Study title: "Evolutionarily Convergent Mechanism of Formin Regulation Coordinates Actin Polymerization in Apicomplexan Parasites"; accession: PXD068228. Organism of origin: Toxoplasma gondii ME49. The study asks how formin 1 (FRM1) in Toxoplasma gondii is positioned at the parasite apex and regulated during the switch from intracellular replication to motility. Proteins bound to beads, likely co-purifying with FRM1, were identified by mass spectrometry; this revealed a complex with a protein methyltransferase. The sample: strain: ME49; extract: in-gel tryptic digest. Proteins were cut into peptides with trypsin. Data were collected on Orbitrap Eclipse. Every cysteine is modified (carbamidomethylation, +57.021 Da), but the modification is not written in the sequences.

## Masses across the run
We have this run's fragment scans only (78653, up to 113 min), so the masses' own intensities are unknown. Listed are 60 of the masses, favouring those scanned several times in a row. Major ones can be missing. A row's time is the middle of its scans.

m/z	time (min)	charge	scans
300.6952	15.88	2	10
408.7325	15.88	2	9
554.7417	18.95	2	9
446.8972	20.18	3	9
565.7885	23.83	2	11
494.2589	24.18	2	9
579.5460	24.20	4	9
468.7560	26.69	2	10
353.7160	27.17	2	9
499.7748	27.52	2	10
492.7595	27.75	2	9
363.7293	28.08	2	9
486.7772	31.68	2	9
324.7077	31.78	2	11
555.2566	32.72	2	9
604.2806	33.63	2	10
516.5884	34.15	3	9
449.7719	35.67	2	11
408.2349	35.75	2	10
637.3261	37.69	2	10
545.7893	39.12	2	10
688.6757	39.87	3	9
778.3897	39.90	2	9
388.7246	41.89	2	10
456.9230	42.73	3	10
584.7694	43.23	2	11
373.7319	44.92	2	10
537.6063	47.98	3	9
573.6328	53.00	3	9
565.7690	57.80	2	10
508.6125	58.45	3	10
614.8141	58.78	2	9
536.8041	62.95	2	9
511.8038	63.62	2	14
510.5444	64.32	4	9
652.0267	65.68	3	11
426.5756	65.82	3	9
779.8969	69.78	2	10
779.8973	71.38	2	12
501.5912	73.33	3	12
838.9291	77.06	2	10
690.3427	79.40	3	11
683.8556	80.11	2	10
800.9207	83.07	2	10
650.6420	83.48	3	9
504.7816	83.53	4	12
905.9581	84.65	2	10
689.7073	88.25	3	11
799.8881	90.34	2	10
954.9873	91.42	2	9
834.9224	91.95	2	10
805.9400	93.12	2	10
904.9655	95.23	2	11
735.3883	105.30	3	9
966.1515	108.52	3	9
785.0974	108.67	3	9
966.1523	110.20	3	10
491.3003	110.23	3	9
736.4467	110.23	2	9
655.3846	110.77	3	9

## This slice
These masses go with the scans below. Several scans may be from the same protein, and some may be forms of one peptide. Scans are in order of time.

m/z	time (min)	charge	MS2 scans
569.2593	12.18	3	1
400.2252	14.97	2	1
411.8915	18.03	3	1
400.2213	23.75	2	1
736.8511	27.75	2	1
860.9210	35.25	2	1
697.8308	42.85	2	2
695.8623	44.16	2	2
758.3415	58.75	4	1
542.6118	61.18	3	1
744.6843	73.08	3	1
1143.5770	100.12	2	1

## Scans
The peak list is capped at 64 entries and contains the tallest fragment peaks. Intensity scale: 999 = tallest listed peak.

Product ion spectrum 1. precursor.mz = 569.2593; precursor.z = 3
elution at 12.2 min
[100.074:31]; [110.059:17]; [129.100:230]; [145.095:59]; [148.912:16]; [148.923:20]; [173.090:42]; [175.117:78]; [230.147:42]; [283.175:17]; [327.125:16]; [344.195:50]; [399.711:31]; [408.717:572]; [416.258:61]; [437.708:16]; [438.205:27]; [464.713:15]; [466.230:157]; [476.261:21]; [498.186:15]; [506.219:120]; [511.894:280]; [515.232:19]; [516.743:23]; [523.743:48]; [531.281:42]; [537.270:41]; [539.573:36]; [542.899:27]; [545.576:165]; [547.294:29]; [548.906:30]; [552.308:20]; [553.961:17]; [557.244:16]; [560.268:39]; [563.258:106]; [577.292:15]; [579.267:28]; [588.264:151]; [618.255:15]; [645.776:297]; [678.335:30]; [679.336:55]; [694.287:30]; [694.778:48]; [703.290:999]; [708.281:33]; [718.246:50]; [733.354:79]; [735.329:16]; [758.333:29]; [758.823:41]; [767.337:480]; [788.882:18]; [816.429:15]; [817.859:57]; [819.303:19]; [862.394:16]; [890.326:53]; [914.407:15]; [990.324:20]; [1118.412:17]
Likeliest peptide: ATKDDEDDERDLQR
Confidence: 99%
Labelled peaks: 175.117 y1 | 416.258 y3 | 531.281 y4 | 344.195 y5++ | 816.429 y6 | 408.717 y6++ | 466.230 y7++ | 523.743 y8++ | 588.264 y9++ | 645.776 y10++ | 703.290 y11++ | 767.337 y12++ | 511.894 y12+++ | 817.859 y13++ | 545.576 y13+++ | 173.090 b2 | 890.326 b8 | 399.711 y6-H2O++ | 515.232 y8-NH3++ | 694.287 y11-H2O++ | 694.778 y11-NH3++ | 758.333 y12-H2O++ | 758.823 y12-NH3++ | 283.175 b3-H2O | 145.095 a2 | 230.147 int. TK

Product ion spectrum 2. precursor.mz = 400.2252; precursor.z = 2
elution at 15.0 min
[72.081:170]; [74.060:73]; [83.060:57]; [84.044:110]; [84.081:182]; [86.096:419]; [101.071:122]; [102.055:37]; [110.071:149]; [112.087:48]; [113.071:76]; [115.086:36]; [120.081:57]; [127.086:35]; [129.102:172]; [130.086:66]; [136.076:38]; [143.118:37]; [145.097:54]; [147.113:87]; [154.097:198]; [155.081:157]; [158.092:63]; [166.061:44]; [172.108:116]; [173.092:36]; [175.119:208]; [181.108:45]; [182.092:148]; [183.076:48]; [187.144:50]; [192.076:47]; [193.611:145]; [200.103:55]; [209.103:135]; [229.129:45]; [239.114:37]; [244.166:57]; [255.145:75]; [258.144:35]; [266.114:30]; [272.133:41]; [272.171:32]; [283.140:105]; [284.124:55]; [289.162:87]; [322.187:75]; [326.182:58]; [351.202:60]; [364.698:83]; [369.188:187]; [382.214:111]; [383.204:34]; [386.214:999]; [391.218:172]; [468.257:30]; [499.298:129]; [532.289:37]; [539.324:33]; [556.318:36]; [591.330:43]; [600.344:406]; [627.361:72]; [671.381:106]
Likeliest peptide: QATLPGGR
Confidence: 99%
Labelled peaks: 175.119 y1 | 289.162 y3 | 386.214 y4 | 193.611 y4++ | 499.298 y5 | 600.344 y6 | 671.381 y7 | 200.103 b2 | 158.092 y1-NH3 | 272.133 y3-NH3 | 369.188 y4-NH3 | 182.092 b2-H2O | 183.076 b2-NH3 | 283.140 b3-H2O | 284.124 b3-NH3 | 101.071 a1 | 172.108 a2 | 391.218 parent-H2O++ | 127.086 int. PG-CO | 145.097 int. AT-CO | 155.081 int. PG | 173.092 int. AT | 74.060 imm(T) | 84.044 imm(Q-NH3) | 86.096 imm(L/I) | 112.087 imm(R-NH3)

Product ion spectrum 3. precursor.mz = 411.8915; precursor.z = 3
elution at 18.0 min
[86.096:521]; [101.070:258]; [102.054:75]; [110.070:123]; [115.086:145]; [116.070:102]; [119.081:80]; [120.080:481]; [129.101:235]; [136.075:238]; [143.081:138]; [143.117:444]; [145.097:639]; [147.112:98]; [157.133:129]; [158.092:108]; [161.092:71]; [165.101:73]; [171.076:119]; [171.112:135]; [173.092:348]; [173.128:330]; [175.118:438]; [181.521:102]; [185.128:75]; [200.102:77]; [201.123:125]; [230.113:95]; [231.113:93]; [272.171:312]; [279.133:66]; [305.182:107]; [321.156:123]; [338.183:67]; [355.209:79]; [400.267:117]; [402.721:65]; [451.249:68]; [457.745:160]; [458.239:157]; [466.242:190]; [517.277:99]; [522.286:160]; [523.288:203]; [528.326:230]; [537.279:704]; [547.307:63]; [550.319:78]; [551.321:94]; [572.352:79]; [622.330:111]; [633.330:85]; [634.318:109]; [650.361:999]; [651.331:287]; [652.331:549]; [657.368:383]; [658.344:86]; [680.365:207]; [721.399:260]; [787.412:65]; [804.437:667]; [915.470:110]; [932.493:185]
Likeliest peptide: LSTQFEQKPR
Confidence: 99%
Labelled peaks: 175.118 y1 | 272.171 y2 | 400.267 y3 | 528.326 y4 | 657.368 y5 | 804.437 y6 | 402.721 y6++ | 932.493 y7 | 517.277 y8++ | 201.123 b2 | 158.092 y1-NH3 | 787.412 y6-NH3 | 915.470 y7-NH3 | 457.745 y7-H2O++ | 458.239 y7-NH3++ | 173.128 a2 | 86.096 imm(L/I) | 101.070 imm(Q) | 102.054 imm(E) | 120.080 imm(F)

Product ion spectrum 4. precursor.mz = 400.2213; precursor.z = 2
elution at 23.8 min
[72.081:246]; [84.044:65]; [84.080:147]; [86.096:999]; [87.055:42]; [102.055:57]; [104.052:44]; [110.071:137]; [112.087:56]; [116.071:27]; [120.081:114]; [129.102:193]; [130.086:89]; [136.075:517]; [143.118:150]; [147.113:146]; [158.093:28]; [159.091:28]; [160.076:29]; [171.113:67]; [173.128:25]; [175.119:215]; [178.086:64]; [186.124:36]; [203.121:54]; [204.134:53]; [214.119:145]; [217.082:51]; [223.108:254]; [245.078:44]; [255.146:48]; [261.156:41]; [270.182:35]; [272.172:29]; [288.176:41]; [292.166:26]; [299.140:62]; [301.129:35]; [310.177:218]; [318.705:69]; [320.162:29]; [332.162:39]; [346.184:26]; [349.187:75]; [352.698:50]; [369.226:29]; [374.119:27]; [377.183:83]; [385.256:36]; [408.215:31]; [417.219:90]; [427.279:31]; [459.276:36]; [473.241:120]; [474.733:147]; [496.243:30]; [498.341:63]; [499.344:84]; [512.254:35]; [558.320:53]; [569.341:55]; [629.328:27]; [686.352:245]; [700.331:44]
Likeliest peptide: IGGVYYK
Confidence: 99%
Labelled peaks: 147.113 y1 | 310.177 y2 | 473.241 y3 | 629.328 y5 | 686.352 y6 | 171.113 b2 | 129.102 y1-H2O | 130.086 y1-NH3 | 292.166 y2-H2O | 143.118 a2 | 214.119 int. GGV | 320.162 int. GVY | 377.183 int. GGVY | 72.081 imm(V) | 84.080 imm(K-NH3) | 86.096 imm(L/I) | 136.075 imm(Y)

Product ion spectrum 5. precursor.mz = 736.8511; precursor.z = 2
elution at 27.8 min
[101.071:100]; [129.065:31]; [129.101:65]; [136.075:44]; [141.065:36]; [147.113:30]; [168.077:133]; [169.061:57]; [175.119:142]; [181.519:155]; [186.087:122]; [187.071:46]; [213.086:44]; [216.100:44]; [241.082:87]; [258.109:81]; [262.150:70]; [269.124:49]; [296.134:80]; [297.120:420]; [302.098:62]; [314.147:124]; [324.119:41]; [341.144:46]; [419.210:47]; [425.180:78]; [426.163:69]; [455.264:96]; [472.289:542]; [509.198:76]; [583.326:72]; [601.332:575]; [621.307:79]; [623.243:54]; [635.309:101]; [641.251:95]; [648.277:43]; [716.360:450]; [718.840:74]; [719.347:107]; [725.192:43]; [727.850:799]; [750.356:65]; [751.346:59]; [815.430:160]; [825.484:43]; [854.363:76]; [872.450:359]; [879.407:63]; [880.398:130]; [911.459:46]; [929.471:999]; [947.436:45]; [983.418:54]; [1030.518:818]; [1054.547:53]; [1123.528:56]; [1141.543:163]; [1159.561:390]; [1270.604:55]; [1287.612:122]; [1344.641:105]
Likeliest peptide: QGQETGGVDEPLSR
Confidence: 99%
Labelled peaks: 175.119 y1 | 262.150 y2 | 472.289 y4 | 601.332 y5 | 716.360 y6 | 815.430 y7 | 872.450 y8 | 929.471 y9 | 1030.518 y10 | 1159.561 y11 | 1287.612 y12 | 1344.641 y13 | 186.087 b2 | 314.147 b3 | 455.264 y4-NH3 | 583.326 y5-H2O | 911.459 y9-H2O | 1141.543 y11-H2O | 1270.604 y12-NH3 | 635.309 y12-H2O++ | 168.077 b2-H2O | 169.061 b2-NH3 | 296.134 b3-H2O | 297.120 b3-NH3 | 425.180 b4-H2O | 426.163 b4-NH3 | 641.251 b7-NH3 | 854.363 b9-H2O | 983.418 b10-H2O | 101.071 a1 | 727.850 parent-H2O++ | 216.100 int. TGG | 258.109 int. QE

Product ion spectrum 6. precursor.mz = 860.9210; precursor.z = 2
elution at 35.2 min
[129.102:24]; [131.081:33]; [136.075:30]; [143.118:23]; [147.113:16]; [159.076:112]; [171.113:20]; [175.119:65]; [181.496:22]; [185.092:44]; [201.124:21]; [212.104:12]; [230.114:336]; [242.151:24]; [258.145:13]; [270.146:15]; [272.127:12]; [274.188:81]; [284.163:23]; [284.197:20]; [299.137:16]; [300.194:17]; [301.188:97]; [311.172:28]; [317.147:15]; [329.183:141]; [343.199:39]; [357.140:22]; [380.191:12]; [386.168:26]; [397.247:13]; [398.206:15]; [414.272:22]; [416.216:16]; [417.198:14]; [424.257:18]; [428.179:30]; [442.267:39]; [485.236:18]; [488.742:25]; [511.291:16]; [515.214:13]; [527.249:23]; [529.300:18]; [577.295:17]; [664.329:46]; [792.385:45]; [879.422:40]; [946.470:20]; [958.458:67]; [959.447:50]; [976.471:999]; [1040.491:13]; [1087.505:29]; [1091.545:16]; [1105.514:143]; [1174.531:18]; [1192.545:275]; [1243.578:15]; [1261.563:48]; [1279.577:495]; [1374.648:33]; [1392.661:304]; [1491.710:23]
Likeliest peptide: SAAVLSSEPSGASSSEVR
Confidence: 99%
Labelled peaks: 175.119 y1 | 274.188 y2 | 577.295 y5 | 664.329 y6 | 792.385 y8 | 879.422 y9 | 976.471 y10 | 488.742 y10++ | 1105.514 y11 | 1192.545 y12 | 1279.577 y13 | 1392.661 y14 | 159.076 b2 | 230.114 b3 | 329.183 b4 | 442.267 b5 | 529.300 b6 | 958.458 y10-H2O | 959.447 y10-NH3 | 1087.505 y11-H2O | 1174.531 y12-H2O | 1261.563 y13-H2O | 1374.648 y14-H2O | 212.104 b3-H2O | 311.172 b4-H2O | 424.257 b5-H2O | 511.291 b6-H2O | 131.081 a2 | 301.188 a4 | 414.272 a5 | 143.118 int. AV-CO | 171.113 int. AV | 185.092 int. PS | 201.124 int. LS | 242.151 int. AAV | 284.197 int. AVL | 300.194 int. VLS | 417.198 int. LSSE

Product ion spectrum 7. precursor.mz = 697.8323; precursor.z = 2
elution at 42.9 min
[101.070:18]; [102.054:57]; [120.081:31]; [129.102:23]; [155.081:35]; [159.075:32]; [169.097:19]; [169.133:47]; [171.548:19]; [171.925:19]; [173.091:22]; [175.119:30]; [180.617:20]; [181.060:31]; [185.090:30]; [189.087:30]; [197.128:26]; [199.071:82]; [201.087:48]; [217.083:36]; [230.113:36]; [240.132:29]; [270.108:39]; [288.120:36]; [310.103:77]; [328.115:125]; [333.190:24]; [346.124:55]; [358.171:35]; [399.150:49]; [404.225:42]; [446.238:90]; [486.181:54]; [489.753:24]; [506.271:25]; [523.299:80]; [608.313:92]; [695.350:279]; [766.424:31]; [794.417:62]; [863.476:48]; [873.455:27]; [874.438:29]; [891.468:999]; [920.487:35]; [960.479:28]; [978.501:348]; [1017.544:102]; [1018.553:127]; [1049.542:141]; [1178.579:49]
Likeliest peptide: ESEASPVSGFATGR
Confidence: 99%
Labelled peaks: 175.119 y1 | 333.190 y3 | 404.225 y4 | 608.313 y6 | 695.350 y7 | 794.417 y8 | 891.468 y9 | 446.238 y9++ | 978.501 y10 | 489.753 y10++ | 1049.542 y11 | 1178.579 y12 | 217.083 b2 | 346.124 b3 | 873.455 y9-H2O | 874.438 y9-NH3 | 199.071 b2-H2O | 328.115 b3-H2O | 399.150 b4-H2O | 486.181 b5-H2O | 102.054 a1 | 189.087 a2 | 155.081 int. AT-H2O | 159.075 int. AS | 169.133 int. PV-CO | 173.091 int. AT | 185.090 int. SP | 197.128 int. PV | 201.087 int. EA | 270.108 int. SEA-H2O | 288.120 int. SEA | 120.081 imm(F)
Likely also present: TQQLSANSAATPGPAATPPGPR/3 at m/z 697.36, with 230.113 b2 | 358.171 b3 | 523.299 y5 | 766.424 y8 | 863.476 y9 | 1017.544 y11

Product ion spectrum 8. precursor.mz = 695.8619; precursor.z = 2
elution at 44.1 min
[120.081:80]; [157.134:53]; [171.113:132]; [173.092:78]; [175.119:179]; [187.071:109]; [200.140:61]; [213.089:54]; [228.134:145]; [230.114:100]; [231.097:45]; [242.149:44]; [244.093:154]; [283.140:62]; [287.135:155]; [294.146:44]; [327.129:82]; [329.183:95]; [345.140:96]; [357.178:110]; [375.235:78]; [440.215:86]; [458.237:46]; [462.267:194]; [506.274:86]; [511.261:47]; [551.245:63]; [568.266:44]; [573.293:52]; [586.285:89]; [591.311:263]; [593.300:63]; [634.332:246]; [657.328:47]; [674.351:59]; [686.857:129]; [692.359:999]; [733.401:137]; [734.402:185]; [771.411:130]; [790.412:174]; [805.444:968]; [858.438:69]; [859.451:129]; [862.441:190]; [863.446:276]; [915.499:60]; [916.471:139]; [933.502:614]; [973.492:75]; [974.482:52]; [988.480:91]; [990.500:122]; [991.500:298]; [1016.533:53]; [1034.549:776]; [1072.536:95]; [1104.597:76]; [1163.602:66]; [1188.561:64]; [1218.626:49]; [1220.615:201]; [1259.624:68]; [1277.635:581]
Likeliest peptide: IGGETQLTESSLR
Confidence: 99%
Labelled peaks: 175.119 y1 | 375.235 y3 | 462.267 y4 | 591.311 y5 | 692.359 y6 | 805.444 y7 | 933.502 y8 | 1034.549 y9 | 1163.602 y10 | 1220.615 y11 | 1277.635 y12 | 171.113 b2 | 228.134 b3 | 357.178 b4 | 586.285 b6 | 674.351 y6-H2O | 915.499 y8-H2O | 916.471 y8-NH3 | 1016.533 y9-H2O | 1259.624 y12-H2O | 440.215 b5-H2O | 200.140 a3 | 329.183 a4 | 686.857 parent-H2O++ | 187.071 int. GE | 213.089 int. ET-H2O | 230.114 int. TQ | 231.097 int. ET | 242.149 int. QL | 244.093 int. GGE | 345.140 int. GGET
Likely also present: TANLQEVGAPAYR/2 at m/z 695.36, with 173.092 b2 | 287.135 b3 | 506.274 y4 | 634.332 y6 | 733.401 y7 | 862.441 y8 | 990.500 y9

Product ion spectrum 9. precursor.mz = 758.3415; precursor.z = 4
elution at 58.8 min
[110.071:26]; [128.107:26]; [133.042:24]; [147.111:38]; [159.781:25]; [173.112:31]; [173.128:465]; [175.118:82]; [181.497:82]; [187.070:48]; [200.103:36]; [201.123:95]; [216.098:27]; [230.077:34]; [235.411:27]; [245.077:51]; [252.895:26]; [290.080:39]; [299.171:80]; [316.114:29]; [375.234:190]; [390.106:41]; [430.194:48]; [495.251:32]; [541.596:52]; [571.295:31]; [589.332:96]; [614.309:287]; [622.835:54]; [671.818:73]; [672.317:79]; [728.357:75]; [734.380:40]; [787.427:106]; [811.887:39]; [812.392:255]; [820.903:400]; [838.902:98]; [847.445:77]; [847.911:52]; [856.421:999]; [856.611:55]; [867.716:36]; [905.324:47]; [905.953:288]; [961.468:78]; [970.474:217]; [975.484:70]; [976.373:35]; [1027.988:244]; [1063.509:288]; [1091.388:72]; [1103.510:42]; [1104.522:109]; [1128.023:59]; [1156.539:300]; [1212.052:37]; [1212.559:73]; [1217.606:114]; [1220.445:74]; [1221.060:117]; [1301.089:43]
Likeliest peptide: TVDNCEGEADEVAQGLDTHREDVDVTR
Confidence: 99%
Labelled peaks: 175.118 y1 | 375.234 y3 | 589.332 y5 | 495.251 y8++ | 614.309 y10++ | 671.818 y11++ | 728.357 y12++ | 820.903 y14++ | 856.421 y15++ | 571.295 y15+++ | 905.953 y16++ | 970.474 y17++ | 1027.988 y18++ | 1063.509 y19++ | 1128.023 y20++ | 1156.539 y21++ | 1221.060 y22++ | 1301.089 y23++ | 867.716 y23+++ | 201.123 b2 | 430.194 b4 | 905.324 b8 | 976.373 b9 | 1091.388 b10 | 1220.445 b11 | 811.887 y14-H2O++ | 812.392 y14-NH3++ | 847.911 y15-NH3++ | 961.468 y17-H2O++ | 1212.052 y22-H2O++ | 1212.559 y22-NH3++ | 173.128 a2 | 187.070 int. EG | 200.103 int. AQ | 230.077 int. DN | 245.077 int. DE | 290.080 int. CE | 299.171 int. VAQ | 316.114 int. EGE | 390.106 int. DNC | 110.071 imm(H) | 133.042 imm(C(cam)) | 672.317 y11++ isotope

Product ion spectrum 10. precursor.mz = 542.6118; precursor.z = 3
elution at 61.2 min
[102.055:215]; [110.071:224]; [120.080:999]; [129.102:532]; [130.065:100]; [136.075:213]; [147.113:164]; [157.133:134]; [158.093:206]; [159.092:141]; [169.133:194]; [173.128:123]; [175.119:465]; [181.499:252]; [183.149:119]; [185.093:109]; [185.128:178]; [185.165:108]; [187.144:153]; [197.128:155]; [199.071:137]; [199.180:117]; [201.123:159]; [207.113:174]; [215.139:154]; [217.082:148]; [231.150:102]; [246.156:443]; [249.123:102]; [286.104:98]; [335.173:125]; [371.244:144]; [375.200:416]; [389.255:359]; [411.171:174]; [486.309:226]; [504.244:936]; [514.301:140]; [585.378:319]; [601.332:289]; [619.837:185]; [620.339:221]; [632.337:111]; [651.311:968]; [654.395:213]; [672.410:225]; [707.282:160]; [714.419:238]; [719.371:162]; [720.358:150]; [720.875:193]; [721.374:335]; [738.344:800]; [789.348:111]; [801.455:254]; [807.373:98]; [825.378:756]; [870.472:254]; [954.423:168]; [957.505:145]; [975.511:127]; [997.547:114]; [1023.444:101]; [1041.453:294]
Likeliest peptide: KLFPVSESSFEEAR
Confidence: 99%
Labelled peaks: 175.119 y1 | 246.156 y2 | 375.200 y3 | 504.244 y4 | 651.311 y5 | 738.344 y6 | 825.378 y7 | 954.423 y8 | 1041.453 y9 | 389.255 b3 | 486.309 b4 | 585.378 b5 | 672.410 b6 | 801.455 b7 | 975.511 b9 | 158.093 y1-NH3 | 807.373 y7-H2O | 1023.444 y9-H2O | 371.244 b3-H2O | 654.395 b6-H2O | 870.472 b8-H2O | 957.505 b9-H2O | 169.133 int. PV-CO | 197.128 int. PV | 199.071 int. SE-H2O | 217.082 int. SE | 102.055 imm(E) | 120.080 imm(F)

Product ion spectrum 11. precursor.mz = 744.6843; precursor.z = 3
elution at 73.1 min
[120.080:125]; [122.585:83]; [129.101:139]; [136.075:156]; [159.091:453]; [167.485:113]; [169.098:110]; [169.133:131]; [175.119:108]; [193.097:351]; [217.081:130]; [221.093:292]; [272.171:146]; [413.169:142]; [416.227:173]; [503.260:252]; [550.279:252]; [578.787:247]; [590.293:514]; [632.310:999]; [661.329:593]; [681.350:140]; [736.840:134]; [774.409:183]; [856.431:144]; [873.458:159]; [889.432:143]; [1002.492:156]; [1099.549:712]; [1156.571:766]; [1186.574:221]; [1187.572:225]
Likeliest peptide: SEWPVASTTSPAEDLASSGSPR
Confidence: 90%
Labelled peaks: 175.119 y1 | 272.171 y2 | 416.227 y4 | 503.260 y5 | 590.293 y6 | 661.329 y7 | 774.409 y8 | 889.432 y9 | 1186.574 y12 | 217.081 b2 | 413.169 int. PAED | 159.091 imm(W) | 1187.572 y12 isotope

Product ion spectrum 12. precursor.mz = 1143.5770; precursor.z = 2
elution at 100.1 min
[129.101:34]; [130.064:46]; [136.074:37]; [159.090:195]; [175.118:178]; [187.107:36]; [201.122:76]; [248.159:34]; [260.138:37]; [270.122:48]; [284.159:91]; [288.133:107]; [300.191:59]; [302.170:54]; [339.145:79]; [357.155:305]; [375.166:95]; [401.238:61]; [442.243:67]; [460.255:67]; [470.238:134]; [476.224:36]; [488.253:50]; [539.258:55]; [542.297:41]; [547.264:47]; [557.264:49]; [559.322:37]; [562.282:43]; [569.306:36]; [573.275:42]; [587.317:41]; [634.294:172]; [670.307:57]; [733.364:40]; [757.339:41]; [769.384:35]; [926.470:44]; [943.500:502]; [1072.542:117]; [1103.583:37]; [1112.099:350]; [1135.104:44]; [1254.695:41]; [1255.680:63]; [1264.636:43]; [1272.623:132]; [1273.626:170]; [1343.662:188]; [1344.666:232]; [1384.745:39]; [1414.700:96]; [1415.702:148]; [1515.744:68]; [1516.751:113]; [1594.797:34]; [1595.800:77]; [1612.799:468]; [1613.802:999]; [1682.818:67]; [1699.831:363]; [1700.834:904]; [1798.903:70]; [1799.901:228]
Likeliest peptide: WTSLVSPTAAEAEPLVSAWDR
Confidence: 99%
Labelled peaks: 175.118 y1 | 476.224 y3 | 547.264 y4 | 634.294 y5 | 733.364 y6 | 1072.542 y9 | 1272.623 y11 | 1414.700 y13 | 1515.744 y14 | 1612.799 y15 | 1699.831 y16 | 1798.903 y17 | 288.133 b2 | 375.166 b3 | 488.253 b4 | 587.317 b5 | 943.500 b9 | 1343.662 b13 | 926.470 y8-NH3 | 1594.797 y15-H2O | 1682.818 y16-NH3 | 270.122 b2-H2O | 357.155 b3-H2O | 470.238 b4-H2O | 569.306 b5-H2O | 260.138 a2 | 460.255 a4 | 559.322 a5 | 187.107 int. VS | 201.122 int. SL | 284.159 int. VSP | 300.191 int. SLV | 302.170 int. TSL | 401.238 int. TSLV | 159.090 imm(W) | 1273.626 y11 isotope | 1344.666 b13 isotope | 1415.702 y13 isotope | 1516.751 y14 isotope

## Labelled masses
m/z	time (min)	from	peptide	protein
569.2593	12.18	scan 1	ATKDDEDDERDLQR	AP2XII1
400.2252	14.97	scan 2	QATLPGGR	AP2XII1
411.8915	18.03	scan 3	LSTQFEQKPR	AP2XII1
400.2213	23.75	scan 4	IGGVYYK	AP2XII1
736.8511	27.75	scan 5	QGQETGGVDEPLSR	AP2XII1
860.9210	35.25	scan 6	SAAVLSSEPSGASSSEVR	GPI biosynthesis family Pig-F protein (S8FBI6)
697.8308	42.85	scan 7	ESEASPVSGFATGR	GPI biosynthesis family Pig-F protein (S8FBI6)
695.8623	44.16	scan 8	IGGETQLTESSLR	GPI biosynthesis family Pig-F protein (S8FBI6)
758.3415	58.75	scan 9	TVDNCEGEADEVAQGLDTHREDVDVTR	AP2XII1
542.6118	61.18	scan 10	KLFPVSESSFEEAR	AP2XII1
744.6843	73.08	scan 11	SEWPVASTTSPAEDLASSGSPR	AP2XII1
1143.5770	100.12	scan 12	WTSLVSPTAAEAEPLVSAWDR	AP2XII1

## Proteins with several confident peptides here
- Scans 1, 2, 3, 4, 5, 9, 10, 11 and 12: 9 peptides of AP2 domain transcription factor AP2XII-1 (AP2XII1, S8EQW3). These scans cover residues 1236-1249, 1375-1396, 1456-1463, 1525-1531, 1650-1663, 1701-1710, 1724-1737, 1794-1820 and 1851-1871 of its 2282 residues.
- Scans 6, 7 and 8: 3 peptides of GPI biosynthesis family Pig-F protein (TGME49_286510, S8FBI6). These scans cover residues 3-16, 19-36 and 468-480 of its 496 residues.